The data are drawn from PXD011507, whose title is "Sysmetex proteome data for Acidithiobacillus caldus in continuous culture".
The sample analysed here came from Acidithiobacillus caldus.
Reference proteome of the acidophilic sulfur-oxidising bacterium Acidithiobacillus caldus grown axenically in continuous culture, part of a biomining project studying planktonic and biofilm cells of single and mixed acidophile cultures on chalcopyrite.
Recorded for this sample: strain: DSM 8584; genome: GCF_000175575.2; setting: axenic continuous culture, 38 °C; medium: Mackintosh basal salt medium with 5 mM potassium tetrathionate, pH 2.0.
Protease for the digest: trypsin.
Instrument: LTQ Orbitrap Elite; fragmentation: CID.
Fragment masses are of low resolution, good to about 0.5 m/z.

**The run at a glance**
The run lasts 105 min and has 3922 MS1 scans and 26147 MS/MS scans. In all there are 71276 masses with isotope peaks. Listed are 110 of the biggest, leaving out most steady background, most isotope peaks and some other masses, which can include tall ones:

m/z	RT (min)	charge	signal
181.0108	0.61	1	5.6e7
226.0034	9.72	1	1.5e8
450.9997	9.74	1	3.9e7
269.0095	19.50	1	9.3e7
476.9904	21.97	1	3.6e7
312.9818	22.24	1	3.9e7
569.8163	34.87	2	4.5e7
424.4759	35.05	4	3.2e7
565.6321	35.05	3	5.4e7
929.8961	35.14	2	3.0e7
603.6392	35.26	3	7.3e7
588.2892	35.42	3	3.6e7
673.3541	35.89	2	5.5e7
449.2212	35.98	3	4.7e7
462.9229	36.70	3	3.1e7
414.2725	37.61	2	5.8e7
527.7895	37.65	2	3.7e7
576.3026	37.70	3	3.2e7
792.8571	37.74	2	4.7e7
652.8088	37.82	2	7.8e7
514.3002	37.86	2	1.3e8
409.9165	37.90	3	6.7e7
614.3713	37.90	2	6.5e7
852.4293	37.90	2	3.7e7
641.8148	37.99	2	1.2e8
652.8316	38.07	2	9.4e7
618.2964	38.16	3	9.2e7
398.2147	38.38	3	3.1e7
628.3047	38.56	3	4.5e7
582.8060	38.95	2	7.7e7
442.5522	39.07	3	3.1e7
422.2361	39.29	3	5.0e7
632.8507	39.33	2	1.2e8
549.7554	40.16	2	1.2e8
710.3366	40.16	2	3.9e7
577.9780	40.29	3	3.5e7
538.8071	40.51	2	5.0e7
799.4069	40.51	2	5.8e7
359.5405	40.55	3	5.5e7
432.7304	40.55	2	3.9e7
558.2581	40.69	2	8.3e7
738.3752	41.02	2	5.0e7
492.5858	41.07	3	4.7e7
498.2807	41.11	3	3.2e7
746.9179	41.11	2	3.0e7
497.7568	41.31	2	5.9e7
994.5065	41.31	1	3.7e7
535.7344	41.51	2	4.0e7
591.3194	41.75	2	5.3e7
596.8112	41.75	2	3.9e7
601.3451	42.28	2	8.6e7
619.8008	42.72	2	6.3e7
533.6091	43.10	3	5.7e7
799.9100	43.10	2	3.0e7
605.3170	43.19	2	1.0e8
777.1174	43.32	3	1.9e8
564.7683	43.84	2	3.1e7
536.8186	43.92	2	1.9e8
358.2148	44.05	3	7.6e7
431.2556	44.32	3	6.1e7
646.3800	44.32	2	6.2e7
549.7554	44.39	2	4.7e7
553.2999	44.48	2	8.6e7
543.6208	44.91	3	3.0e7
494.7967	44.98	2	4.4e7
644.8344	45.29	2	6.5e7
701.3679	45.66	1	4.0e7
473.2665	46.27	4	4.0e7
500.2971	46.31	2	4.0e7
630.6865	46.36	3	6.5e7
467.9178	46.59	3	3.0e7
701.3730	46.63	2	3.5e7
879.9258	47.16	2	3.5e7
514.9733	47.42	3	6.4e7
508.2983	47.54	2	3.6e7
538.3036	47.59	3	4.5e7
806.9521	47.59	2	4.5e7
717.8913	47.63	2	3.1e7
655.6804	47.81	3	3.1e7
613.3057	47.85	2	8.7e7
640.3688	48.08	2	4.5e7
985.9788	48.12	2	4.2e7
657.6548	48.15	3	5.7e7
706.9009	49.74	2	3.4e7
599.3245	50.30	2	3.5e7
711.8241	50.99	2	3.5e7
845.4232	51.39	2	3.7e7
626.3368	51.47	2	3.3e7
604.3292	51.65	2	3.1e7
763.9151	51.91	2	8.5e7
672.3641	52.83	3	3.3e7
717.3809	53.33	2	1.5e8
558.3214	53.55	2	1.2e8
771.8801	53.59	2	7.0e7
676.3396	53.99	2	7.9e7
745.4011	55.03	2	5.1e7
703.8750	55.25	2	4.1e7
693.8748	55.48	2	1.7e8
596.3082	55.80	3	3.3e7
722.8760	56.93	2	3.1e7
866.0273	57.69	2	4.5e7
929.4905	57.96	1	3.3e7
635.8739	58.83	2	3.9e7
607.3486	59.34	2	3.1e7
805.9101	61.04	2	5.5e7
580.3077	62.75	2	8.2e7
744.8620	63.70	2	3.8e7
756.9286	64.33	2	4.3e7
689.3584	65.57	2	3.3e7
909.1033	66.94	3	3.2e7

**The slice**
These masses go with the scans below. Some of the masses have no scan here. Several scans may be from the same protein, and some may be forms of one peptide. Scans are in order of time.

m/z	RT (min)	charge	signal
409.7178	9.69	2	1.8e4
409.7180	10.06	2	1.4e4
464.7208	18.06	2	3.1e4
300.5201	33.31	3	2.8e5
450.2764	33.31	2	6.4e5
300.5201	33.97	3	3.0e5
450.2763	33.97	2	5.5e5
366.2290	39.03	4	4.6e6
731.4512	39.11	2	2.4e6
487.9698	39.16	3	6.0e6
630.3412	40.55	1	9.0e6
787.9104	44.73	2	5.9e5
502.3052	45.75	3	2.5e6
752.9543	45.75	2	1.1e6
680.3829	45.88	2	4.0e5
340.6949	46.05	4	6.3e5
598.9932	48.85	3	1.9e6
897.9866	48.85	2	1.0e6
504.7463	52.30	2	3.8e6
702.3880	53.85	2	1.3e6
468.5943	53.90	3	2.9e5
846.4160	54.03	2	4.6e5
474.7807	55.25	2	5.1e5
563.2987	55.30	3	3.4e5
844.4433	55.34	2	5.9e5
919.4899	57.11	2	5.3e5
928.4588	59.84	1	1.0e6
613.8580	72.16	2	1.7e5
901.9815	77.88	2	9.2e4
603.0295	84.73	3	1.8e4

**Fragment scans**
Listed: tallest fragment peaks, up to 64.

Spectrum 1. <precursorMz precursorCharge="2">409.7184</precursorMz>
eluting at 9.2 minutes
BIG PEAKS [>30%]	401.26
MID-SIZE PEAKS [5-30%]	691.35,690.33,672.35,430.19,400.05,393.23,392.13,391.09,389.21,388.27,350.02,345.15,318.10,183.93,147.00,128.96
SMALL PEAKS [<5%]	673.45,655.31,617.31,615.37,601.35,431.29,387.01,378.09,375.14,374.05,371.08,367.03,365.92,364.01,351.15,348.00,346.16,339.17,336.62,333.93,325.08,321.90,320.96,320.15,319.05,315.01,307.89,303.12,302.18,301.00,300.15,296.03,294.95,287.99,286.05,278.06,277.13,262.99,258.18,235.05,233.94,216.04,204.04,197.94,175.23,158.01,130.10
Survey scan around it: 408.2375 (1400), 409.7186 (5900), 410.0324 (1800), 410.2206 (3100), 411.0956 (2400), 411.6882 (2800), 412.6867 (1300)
ID: KGEDIEK
Confidence in the match: favoured, 65%
Interpreted peaks: 389.21 (y3) | 690.33 (y6) | 430.19 (b4) | 258.18 (y2-H2O) | 615.37 (y5-H2O) | 655.31 (b6-NH3) | 431.29 (b4 iso1) | 691.35 (y6 iso1)

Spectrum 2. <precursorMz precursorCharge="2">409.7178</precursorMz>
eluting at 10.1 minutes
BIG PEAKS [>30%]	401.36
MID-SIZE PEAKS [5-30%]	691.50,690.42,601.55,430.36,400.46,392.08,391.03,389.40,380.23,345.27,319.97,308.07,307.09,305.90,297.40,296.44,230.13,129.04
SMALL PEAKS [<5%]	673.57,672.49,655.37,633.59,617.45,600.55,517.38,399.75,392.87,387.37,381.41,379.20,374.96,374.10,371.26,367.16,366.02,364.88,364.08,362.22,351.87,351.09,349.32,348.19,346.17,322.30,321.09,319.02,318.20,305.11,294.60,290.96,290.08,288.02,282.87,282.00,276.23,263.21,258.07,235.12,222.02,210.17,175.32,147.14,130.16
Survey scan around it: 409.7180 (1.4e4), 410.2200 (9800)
ID: KGEDIEK
Confidence in the match: secure, 99%
Interpreted peaks: 147.14 (y1) | 389.40 (y3) | 690.42 (y6) | 430.36 (b4) | 297.40 (b3-H2O) | 655.37 (b6-NH3) | 691.50 (y6 iso1)

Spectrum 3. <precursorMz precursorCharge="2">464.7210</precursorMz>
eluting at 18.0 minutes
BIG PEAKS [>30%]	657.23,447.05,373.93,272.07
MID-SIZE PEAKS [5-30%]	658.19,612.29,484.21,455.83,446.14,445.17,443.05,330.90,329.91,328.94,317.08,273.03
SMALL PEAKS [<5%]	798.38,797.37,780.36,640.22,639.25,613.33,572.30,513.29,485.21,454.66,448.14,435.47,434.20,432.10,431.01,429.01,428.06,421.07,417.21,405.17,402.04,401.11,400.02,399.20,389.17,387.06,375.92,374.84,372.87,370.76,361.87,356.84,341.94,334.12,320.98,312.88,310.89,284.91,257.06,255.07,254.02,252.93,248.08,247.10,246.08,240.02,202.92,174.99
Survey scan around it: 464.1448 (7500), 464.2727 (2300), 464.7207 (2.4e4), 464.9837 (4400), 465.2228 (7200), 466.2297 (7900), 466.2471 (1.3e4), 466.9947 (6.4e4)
ID: MGQQPDPR
Confidence in the match: secure, 99%
Interpreted peaks: 174.99 (y1) | 272.07 (y2) | 484.21 (y4) | 612.29 (y5) | 370.76 (y6++) | 797.37 (y7) | 317.08 (b3) | 445.17 (b4) | 657.23 (b6) | 428.06 (b4-NH3) | 640.22 (b6-NH3) | 417.21 (a4) | 455.83 (p-H2O++) | 446.14 (b4 iso1) | 485.21 (y4 iso1) | 613.33 (y5 iso1) | 658.19 (b6 iso1)

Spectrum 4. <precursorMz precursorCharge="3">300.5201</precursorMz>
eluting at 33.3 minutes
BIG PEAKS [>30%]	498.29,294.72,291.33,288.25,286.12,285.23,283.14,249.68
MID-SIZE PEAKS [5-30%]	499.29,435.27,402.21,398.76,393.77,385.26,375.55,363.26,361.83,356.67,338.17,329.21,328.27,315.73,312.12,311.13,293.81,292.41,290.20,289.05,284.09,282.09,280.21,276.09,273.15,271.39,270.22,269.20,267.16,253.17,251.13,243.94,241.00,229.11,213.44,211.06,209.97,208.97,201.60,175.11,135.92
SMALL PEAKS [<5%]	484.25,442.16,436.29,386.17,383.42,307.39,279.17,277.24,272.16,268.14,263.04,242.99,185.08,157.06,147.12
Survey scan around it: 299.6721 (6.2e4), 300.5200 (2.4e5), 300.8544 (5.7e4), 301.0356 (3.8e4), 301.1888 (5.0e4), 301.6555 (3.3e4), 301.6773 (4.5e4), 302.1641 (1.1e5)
ID: LRLDVQR
Confidence in the match: secure, 99%
Interpreted peaks: 175.11 (y1) | 402.21 (y3) | 315.73 (y5++) | 393.77 (y6++) | 270.22 (b2) | 498.29 (b4) | 249.68 (b4++) | 363.26 (b6++) | 285.23 (y2-H2O) | 253.17 (b2-NH3) | 294.72 (p-H2O+++) | 499.29 (b4 iso1)

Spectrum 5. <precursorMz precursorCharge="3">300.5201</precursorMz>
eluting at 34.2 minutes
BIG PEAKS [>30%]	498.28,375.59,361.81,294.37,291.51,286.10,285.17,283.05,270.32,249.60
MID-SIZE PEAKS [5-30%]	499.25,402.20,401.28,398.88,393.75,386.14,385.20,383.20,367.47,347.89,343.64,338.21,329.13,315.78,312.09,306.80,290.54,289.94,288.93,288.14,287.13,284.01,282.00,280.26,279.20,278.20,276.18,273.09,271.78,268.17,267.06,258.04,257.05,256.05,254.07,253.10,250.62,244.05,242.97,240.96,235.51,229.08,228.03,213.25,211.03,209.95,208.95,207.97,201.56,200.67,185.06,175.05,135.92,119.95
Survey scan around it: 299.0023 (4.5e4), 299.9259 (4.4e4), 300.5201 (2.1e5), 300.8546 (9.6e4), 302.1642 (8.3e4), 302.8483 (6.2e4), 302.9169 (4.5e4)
Same precursor as scan 4. The peaks in common include scan 4's b2, b4, b4++, y1, y3, y5++ and y6++.
ID: LRLDVQR
Confidence in the match: probable, 95%
Interpreted peaks: 175.05 (y1) | 402.20 (y3) | 315.78 (y5++) | 393.75 (y6++) | 270.32 (b2) | 383.20 (b3) | 498.28 (b4) | 249.60 (b4++) | 285.17 (y2-H2O)

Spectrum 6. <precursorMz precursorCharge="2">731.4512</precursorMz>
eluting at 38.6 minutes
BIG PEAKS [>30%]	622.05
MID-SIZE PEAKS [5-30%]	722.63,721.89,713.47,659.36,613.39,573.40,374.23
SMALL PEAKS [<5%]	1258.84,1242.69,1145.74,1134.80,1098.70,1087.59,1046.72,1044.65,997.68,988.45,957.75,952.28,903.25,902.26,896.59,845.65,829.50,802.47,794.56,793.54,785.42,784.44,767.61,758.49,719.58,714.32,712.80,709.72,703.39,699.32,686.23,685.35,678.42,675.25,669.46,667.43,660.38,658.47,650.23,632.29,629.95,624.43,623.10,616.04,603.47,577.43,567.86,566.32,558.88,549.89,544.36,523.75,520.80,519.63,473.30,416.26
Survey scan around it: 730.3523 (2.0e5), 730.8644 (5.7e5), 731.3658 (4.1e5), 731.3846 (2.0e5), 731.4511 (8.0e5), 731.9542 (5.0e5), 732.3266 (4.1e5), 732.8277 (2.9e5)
ID: ITLHTARPGVVIGK
Confidence in the match: secure, 99%
Interpreted peaks: 669.46 (y7) | 896.59 (y9) | 997.68 (y10) | 567.86 (y11++) | 624.43 (y12++) | 793.54 (b7) | 1145.74 (b11) | 573.40 (b11++) | 629.95 (b12++) | 658.47 (b13++) | 722.63 (p-H2O++) | 794.56 (b7 iso1)

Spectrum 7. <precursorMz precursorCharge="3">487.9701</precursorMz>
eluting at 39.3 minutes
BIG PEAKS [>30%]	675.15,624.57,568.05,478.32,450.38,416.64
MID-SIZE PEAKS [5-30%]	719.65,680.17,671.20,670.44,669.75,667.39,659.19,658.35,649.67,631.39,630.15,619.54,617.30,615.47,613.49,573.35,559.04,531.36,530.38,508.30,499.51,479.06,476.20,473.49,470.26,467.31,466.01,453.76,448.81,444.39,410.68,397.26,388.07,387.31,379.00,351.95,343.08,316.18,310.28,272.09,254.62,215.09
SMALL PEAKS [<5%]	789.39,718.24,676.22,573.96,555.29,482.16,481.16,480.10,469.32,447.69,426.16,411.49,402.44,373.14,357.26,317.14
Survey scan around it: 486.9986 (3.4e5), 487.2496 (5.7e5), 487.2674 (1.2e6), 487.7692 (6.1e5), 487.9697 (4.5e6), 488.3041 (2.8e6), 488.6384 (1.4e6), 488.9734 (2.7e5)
The same neutral mass as scan 6, at another charge. The peaks in common include that scan's b11++, b12++, b13++, y11++ and y12++.
ID: ITLHTARPGVVIGK
Confidence in the match: secure, 99%
Interpreted peaks: 448.81 (y9++) | 499.51 (y10++) | 568.05 (y11++) | 379.00 (y11+++) | 624.57 (y12++) | 675.15 (y13++) | 450.38 (y13+++) | 215.09 (b2) | 397.26 (b7++) | 573.35 (b11++) | 630.15 (b12++) | 658.35 (b13++) | 416.64 (y12+++ or y4)

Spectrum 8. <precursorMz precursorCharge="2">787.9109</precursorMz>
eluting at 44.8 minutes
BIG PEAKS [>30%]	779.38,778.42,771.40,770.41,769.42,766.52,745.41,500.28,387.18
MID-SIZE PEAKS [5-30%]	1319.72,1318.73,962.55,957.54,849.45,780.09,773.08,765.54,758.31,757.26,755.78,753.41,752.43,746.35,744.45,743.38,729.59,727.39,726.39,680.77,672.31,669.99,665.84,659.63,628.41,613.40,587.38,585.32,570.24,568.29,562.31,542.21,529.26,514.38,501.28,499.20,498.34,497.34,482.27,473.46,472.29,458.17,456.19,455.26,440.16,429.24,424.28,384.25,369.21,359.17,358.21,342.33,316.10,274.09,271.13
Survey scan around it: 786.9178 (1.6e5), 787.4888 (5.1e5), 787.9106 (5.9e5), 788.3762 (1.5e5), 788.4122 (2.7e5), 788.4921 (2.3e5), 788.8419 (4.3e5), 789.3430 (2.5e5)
ID: unidentified

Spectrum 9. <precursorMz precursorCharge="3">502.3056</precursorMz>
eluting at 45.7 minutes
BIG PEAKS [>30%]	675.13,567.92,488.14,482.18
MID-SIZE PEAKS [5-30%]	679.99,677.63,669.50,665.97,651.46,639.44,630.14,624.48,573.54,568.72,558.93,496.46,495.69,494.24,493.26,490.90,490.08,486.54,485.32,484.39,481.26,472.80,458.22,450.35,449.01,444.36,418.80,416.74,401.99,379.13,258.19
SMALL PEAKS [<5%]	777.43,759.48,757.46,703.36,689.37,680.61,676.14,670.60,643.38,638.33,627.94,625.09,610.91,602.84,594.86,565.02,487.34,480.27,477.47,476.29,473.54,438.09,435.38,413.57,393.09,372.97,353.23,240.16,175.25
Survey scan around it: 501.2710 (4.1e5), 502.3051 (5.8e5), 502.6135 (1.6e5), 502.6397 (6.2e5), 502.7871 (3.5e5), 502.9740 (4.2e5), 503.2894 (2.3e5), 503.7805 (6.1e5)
Compared with scan 7, the neutral mass is about 43.01 Da heavier. Recurring here: that scan's y9++, y11++, y12++, y13++ and y13+++. Moved by the same mass, divided by the ion's charge: that scan's b13++ to 679.99.
ID: [+43.0058]-ITLHTARPGVVIGK
Confidence in the match: favoured, 80%
Interpreted peaks: 669.50 (y7) | 449.01 (y9++) | 567.92 (y11++) | 624.48 (y12++) | 675.13 (y13++) | 450.35 (y13+++) | 495.69 (b9++) | 679.99 (b13++) | 670.60 (y7 iso1)

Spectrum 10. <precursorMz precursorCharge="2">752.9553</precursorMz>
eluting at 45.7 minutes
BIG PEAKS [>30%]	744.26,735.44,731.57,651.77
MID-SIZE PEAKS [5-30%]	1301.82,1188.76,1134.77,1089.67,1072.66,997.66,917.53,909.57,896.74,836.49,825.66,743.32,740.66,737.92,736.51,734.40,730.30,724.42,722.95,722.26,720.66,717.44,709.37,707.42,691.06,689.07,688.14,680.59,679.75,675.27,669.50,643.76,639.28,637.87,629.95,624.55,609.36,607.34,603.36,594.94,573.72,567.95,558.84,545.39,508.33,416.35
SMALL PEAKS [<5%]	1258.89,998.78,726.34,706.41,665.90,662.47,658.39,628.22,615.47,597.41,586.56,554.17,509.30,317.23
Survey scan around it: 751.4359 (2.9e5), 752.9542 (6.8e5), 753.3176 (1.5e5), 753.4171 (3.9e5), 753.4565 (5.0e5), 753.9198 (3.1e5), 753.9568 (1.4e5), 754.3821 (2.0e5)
Compared with scan 7, the neutral mass is about 43.01 Da heavier. Recurring here: that scan's y11++, y12++ and y13++. Moved by the same mass, divided by the ion's charge: that scan's b11++ to 594.94, b12++ to 651.77.
ID: [+43.0058]-ITLHTARPGVVIGK
Confidence in the match: probable, 85%
Interpreted peaks: 317.23 (y3) | 416.35 (y4) | 669.50 (y7) | 825.66 (y8) | 896.74 (y9) | 997.66 (y10) | 1134.77 (y11) | 567.95 (y11++) | 624.55 (y12++) | 675.27 (y13++) | 508.33 (b4) | 609.36 (b5) | 836.49 (b7) | 1089.67 (b10) | 545.39 (b10++) | 1188.76 (b11) | 594.94 (b11++) | 1301.82 (b12) | 651.77 (b12++) | 662.47 (b6-H2O) | 1072.66 (b10-NH3) | 744.26 (p-H2O++) | 998.78 (y10 iso1)

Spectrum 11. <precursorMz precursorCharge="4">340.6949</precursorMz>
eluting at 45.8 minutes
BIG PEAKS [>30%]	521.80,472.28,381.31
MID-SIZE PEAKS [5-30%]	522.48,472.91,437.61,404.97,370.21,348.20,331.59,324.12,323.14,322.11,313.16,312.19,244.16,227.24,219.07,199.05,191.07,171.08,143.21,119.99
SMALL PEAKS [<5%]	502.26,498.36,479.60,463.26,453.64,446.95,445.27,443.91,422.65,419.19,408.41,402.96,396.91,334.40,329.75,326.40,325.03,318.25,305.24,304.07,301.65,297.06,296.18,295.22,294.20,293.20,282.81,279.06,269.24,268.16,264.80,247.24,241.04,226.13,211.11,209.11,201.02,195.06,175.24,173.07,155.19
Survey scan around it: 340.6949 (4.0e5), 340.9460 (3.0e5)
ID: FAVVGFHDALRK
Confidence in the match: secure, 99%
Interpreted peaks: 244.16 (y4++) | 472.28 (y8++) | 521.80 (y9++) | 381.31 (y10+++) | 404.97 (y11+++) | 219.07 (b2) | 318.25 (b3) | 472.91 (b9++) | 191.07 (a2) | 119.99 (immonium F)

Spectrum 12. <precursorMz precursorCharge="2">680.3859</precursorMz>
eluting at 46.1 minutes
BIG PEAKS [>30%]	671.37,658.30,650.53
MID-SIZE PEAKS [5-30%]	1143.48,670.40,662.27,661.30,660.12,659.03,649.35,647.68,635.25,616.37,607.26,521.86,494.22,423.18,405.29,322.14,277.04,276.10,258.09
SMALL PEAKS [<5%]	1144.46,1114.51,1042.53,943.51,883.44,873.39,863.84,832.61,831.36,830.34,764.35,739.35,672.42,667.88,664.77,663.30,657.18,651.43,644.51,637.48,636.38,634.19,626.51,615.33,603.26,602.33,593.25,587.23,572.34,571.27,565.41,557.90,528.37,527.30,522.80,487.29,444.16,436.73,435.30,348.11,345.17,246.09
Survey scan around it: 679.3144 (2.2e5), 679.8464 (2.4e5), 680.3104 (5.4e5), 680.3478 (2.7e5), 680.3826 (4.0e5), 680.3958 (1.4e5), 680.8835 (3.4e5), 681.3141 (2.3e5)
ID: FAVVGFHDALRK
Confidence in the match: secure, 99%
Interpreted peaks: 487.29 (y4) | 602.33 (y5) | 739.35 (y6) | 943.51 (y8) | 1042.53 (y9) | 873.39 (b8) | 671.37 (p-H2O++)

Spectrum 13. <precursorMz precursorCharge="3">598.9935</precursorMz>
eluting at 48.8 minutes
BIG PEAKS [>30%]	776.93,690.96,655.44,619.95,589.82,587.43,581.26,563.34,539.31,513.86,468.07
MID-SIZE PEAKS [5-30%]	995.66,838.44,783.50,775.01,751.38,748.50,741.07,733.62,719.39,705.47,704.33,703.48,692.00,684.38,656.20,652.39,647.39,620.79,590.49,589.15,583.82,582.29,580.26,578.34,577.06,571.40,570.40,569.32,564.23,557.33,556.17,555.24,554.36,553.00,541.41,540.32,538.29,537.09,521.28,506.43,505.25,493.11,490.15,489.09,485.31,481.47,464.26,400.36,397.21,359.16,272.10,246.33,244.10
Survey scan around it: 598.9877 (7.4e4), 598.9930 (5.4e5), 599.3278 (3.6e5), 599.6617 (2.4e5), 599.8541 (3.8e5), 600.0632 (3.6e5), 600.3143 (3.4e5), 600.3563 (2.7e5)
ID: ELGDAALVVPTDVRDPK
Confidence in the match: secure, 99%
Interpreted peaks: 244.10 (y2) | 359.16 (y3) | 464.26 (y8++) | 513.86 (y9++) | 563.34 (y10++) | 619.95 (y11++) | 655.44 (y12++) | 690.96 (y13++) | 748.50 (y14++) | 554.36 (y10-H2O++) | 397.21 (b4-H2O) | 539.31 (b6-H2O) | 652.39 (b7-H2O) | 751.38 (b8-H2O) | 272.10 (a3) | 540.32 (b6-H2O iso1)

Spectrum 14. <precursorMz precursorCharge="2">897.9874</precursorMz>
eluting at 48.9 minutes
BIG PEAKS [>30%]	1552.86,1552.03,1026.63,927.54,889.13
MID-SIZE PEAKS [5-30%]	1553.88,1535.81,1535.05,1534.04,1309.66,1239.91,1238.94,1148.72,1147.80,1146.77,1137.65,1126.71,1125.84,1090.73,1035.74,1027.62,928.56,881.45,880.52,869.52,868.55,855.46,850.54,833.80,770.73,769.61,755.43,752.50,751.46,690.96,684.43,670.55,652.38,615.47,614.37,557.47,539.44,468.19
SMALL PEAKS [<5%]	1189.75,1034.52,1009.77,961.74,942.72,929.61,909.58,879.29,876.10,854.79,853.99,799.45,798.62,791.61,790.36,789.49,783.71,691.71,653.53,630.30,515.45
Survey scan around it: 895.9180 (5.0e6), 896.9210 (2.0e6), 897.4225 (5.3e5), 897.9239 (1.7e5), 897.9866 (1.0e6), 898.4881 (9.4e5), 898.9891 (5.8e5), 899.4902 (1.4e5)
ID: ELGDAALVVPTDVRDPK
Confidence in the match: secure, 99%
Interpreted peaks: 515.45 (y4) | 614.37 (y5) | 927.54 (y8) | 1026.63 (y9) | 1125.84 (y10) | 690.96 (y13++) | 1552.86 (y15) | 833.80 (y16++) | 557.47 (b6) | 670.55 (b7) | 769.61 (b8) | 868.55 (b9) | 1552.03 (b15) | 909.58 (y8-H2O) | 468.19 (b5-H2O) | 539.44 (b6-H2O) | 652.38 (b7-H2O) | 751.46 (b8-H2O) | 850.54 (b9-H2O) | 889.13 (p-H2O++) | 615.47 (y5 iso1) | 653.53 (b7-H2O iso1) | 752.50 (b8-H2O iso1) | 770.73 (b8 iso1) | 869.52 (b9 iso1) | 928.56 (y8 iso1) | 1027.62 (y9 iso1) | 1126.71 (y10 iso1) | 1553.88 (y15 iso1)

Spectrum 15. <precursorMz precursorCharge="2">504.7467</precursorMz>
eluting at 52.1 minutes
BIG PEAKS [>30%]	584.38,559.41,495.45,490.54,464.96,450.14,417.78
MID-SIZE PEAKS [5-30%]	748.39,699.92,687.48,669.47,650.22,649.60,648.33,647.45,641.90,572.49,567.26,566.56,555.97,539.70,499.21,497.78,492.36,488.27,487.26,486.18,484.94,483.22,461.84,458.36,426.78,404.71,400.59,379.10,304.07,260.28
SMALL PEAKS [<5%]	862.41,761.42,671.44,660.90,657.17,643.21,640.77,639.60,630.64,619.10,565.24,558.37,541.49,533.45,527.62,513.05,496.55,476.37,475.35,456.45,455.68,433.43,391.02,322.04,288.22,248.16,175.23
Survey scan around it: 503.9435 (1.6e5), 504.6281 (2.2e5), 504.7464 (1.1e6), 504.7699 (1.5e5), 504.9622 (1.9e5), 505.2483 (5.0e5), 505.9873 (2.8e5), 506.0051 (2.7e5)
ID: no peptide assigned

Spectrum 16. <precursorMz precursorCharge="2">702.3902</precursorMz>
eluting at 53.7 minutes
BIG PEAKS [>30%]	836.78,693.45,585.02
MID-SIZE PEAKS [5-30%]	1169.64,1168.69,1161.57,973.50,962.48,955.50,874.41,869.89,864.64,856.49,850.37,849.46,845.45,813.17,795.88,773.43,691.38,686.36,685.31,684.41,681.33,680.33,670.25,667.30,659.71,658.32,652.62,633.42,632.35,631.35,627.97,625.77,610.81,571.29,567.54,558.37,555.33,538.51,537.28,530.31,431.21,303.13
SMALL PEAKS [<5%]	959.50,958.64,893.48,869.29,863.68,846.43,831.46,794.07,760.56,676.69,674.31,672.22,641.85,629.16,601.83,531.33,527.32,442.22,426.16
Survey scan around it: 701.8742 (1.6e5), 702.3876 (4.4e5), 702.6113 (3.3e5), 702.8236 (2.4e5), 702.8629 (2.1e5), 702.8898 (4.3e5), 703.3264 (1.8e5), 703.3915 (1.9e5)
ID: AIEQLFATVQQR
Confidence in the match: secure, 99%
Interpreted peaks: 303.13 (y2) | 431.21 (y3) | 530.31 (y4) | 631.35 (y5) | 849.46 (y7) | 962.48 (y8) | 610.81 (y10++) | 442.22 (b4) | 555.33 (b5) | 773.43 (b7) | 874.41 (b8) | 973.50 (b9) | 831.46 (y7-H2O) | 537.28 (b5-H2O) | 856.49 (b8-H2O) | 955.50 (b9-H2O) | 527.32 (a5) | 684.41 (b6-H2O or y6-H2O) | 693.45 (p-H2O++) | 531.33 (y4 iso1) | 632.35 (y5 iso1) | 850.37 (y7 iso1)

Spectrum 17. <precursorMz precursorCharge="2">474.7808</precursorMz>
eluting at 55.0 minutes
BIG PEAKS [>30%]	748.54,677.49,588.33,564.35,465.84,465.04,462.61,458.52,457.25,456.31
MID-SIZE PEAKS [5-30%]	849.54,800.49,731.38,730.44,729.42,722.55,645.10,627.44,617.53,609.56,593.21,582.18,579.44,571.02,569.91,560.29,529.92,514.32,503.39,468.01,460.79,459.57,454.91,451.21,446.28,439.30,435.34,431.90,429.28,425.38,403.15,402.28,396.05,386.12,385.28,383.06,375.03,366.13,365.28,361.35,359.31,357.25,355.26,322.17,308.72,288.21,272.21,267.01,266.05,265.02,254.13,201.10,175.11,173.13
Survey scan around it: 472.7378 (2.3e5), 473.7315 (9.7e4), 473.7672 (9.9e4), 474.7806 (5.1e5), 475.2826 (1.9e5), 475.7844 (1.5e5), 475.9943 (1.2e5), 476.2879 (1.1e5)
ID: VTALELFR
Confidence in the match: secure, 99%
Interpreted peaks: 175.11 (y1) | 322.17 (y2) | 435.34 (y3) | 564.35 (y4) | 677.49 (y5) | 748.54 (y6) | 849.54 (y7) | 201.10 (b2) | 272.21 (b3) | 385.28 (b4) | 514.32 (b5) | 627.44 (b6) | 254.13 (b3-H2O) | 173.13 (a2) | 465.84 (p-H2O++)

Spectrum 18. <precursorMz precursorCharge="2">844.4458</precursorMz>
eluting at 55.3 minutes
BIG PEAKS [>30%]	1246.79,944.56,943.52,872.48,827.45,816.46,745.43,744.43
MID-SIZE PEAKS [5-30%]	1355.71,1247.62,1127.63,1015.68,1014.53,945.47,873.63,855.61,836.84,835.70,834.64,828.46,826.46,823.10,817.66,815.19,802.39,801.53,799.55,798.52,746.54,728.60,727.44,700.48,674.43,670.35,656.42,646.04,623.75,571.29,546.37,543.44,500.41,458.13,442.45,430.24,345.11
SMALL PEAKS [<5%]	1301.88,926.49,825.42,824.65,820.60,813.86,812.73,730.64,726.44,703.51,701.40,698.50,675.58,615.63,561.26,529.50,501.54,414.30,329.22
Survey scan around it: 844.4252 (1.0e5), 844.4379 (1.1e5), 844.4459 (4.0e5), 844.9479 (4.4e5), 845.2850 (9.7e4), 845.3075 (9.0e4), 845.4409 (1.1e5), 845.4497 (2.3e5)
ID: SAFAALLAAQPQDASAR
Confidence in the match: probable, 90%
Interpreted peaks: 744.43 (y7) | 872.48 (y8) | 943.52 (y9) | 1014.53 (y10) | 1127.63 (y11) | 561.26 (b6) | 674.43 (b7) | 816.46 (b9) | 944.56 (b10) | 1355.71 (b14) | 726.44 (y7-H2O) | 430.24 (b5-H2O) | 543.44 (b6-H2O) | 656.42 (b7-H2O) | 727.44 (b8-H2O) | 798.52 (b9-H2O) | 835.70 (p-H2O++) | 675.58 (b7 iso1) | 728.60 (b8-H2O iso1) | 799.55 (b9-H2O iso1) | 817.66 (b9 iso1) | 873.63 (y8 iso1) | 945.47 (b10 iso1) | 1015.68 (y10 iso1)

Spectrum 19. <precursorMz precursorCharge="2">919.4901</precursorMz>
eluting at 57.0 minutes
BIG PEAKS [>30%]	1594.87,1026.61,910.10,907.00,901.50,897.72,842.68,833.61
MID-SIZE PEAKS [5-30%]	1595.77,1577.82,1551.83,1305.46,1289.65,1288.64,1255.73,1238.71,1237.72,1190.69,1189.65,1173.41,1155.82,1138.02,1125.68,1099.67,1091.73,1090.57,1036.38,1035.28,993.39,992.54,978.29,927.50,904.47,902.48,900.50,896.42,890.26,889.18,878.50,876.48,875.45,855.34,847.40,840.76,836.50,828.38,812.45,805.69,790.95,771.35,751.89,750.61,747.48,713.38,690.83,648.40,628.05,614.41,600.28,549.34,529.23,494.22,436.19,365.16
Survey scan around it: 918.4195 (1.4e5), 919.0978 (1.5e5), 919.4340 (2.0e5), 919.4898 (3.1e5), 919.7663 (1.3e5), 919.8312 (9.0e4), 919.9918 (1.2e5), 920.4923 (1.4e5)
Compared with scan 14, this peptide measures about 43.01 Da heavier. The peaks in common include scan 14's y5, y8, y9, y10 and y16++. Moved by the same mass: that scan's b6 to 600.28, b7 to 713.38, b8 to 812.45, b15 to 1594.87.
ID: [+43.0058]-ELGDAALVVPTDVRDPK
Confidence in the match: probable, 90%
Interpreted peaks: 614.41 (y5) | 927.50 (y8) | 1026.61 (y9) | 1125.68 (y10) | 1238.71 (y11) | 833.61 (y16++) | 529.23 (b5) | 600.28 (b6) | 713.38 (b7) | 812.45 (b8) | 1594.87 (b15) | 1577.82 (b15-NH3) | 910.10 (p-H2O++) | 1595.77 (b15 iso1)

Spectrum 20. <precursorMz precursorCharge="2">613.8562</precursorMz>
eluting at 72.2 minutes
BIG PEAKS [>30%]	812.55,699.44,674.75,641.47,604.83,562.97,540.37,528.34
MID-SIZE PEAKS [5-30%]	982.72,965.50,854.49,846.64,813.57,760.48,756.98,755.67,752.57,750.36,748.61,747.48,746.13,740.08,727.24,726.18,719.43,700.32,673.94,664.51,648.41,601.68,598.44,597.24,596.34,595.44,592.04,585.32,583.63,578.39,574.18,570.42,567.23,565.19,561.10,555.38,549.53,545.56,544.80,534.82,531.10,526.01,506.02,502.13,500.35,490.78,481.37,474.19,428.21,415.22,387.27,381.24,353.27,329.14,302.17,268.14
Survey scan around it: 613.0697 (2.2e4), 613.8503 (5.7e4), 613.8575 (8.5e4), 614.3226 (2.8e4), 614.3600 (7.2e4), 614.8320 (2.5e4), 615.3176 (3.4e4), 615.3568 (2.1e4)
ID: FPGLLPLWQR
Confidence in the match: probable, 95%
Interpreted peaks: 699.44 (y5) | 812.55 (y6) | 982.72 (y8) | 540.37 (y9++) | 302.17 (b3) | 415.22 (b4) | 528.34 (b5) | 585.32 (y4-NH3) | 965.50 (y8-NH3) | 387.27 (a4) | 500.35 (a5) | 604.83 (p-H2O++) | 700.32 (y5 iso1) | 813.57 (y6 iso1)

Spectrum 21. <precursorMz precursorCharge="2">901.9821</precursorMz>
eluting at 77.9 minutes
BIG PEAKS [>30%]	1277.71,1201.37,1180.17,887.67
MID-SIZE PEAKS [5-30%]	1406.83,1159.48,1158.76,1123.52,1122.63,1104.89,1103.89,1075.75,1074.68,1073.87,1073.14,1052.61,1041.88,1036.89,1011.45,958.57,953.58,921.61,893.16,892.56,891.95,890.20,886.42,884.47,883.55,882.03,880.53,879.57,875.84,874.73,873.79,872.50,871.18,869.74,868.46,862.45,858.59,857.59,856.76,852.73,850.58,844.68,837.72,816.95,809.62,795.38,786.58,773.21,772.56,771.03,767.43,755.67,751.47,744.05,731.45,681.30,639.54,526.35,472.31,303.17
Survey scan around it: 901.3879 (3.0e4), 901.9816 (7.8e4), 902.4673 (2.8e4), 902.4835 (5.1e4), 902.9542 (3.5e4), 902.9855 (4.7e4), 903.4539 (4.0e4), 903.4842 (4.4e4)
ID: VALIEPGAVWTEWGFK
Confidence in the match: secure, 99%
Interpreted peaks: 767.43 (y6) | 953.58 (y7) | 1052.61 (y8) | 1277.71 (y11) | 639.54 (y11++) | 1406.83 (y12) | 816.95 (y14++) | 852.73 (y15++) | 526.35 (b5) | 751.47 (b8) | 850.58 (b9) | 1036.89 (b10) | 893.16 (p-H2O++)

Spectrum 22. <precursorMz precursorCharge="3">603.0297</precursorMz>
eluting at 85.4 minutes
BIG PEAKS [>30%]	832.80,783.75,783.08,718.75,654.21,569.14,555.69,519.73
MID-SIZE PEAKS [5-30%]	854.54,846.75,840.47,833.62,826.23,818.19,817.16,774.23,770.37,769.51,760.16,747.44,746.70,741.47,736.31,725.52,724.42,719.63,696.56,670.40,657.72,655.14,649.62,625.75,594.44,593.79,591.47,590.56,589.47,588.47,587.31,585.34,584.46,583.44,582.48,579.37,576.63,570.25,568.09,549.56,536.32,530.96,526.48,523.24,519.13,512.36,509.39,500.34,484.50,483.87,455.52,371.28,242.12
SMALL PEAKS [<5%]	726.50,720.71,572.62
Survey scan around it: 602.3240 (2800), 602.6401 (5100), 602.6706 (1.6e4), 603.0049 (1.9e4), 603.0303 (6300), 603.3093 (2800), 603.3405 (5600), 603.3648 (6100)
ID: RLGGAAISQIVIERPAR
Confidence in the match: probable, 90%
Interpreted peaks: 741.47 (y6) | 840.47 (y7) | 769.51 (y15++) | 826.23 (y16++) | 526.48 (b6) | 854.54 (b9) | 484.50 (b10++) | 590.56 (b12++) | 242.12 (a2)

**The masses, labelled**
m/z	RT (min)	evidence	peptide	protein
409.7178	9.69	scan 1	KGEDIEK (uncertain)	rpsC, if the peptide is right
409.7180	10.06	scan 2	KGEDIEK	rpsC
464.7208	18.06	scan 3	MGQQPDPR	VWA domain-containing protein (A0A1E7YVA6)
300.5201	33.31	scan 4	LRLDVQR	rpsC
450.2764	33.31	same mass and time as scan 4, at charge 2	LRLDVQR	rpsC
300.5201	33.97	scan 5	LRLDVQR	rpsC
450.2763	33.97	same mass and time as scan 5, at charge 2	LRLDVQR	rpsC
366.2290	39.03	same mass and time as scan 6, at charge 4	ITLHTARPGVVIGK	rpsC
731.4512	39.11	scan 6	ITLHTARPGVVIGK	rpsC
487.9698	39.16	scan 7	ITLHTARPGVVIGK	rpsC
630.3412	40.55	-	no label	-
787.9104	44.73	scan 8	no label	-
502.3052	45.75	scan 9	[+43.0058]-ITLHTARPGVVIGK (uncertain)	rpsC, if the peptide is right
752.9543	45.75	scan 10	[+43.0058]-ITLHTARPGVVIGK	rpsC
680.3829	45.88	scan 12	FAVVGFHDALRK	Oxidoreductase (A0A1E7YJQ4)
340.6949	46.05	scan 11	FAVVGFHDALRK	Oxidoreductase (A0A1E7YJQ4)
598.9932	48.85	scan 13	ELGDAALVVPTDVRDPK	Oxidoreductase (A0A1E7YJQ4)
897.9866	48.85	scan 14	ELGDAALVVPTDVRDPK	Oxidoreductase (A0A1E7YJQ4)
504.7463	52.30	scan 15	no label	-
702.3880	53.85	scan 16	AIEQLFATVQQR	Oxidoreductase (A0A1E7YJQ4)
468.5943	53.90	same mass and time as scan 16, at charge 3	AIEQLFATVQQR	Oxidoreductase (A0A1E7YJQ4)
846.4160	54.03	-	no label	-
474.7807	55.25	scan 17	VTALELFR	VWA domain-containing protein (A0A1E7YVA6)
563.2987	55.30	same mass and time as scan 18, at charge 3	SAFAALLAAQPQDASAR	VWA domain-containing protein (A0A1E7YVA6)
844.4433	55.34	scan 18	SAFAALLAAQPQDASAR	VWA domain-containing protein (A0A1E7YVA6)
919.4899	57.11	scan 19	[+43.0058]-ELGDAALVVPTDVRDPK	Oxidoreductase (A0A1E7YJQ4)
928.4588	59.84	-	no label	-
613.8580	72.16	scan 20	FPGLLPLWQR	VWA domain-containing protein (A0A1E7YVA6)
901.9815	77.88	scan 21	VALIEPGAVWTEWGFK	Oxidoreductase (A0A1E7YJQ4)
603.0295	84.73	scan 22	RLGGAAISQIVIERPAR	rpsC

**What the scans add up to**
- Scans 2, 4, 5, 6, 7, 10 and 22: 4 peptides of Small ribosomal subunit protein uS3 (rpsC, A0A1E7YR91). These scans cover residues 45-61 and 65-92 of its 220 residues. Scans 1 and 9 may belong here too.
- Scans 3, 17, 18 and 20: 4 peptides of VWA domain-containing protein (BAE27_01535, A0A1E7YVA6). These scans cover residues 256-263, 309-318, 362-378 and 574-581 of its 787 residues.
- Scans 11, 12, 13, 14, 16, 19 and 21: 4 peptides of Oxidoreductase (BAE27_13910, A0A1E7YJQ4). These scans cover residues 51-79, 159-170 and 179-194 of its 244 residues.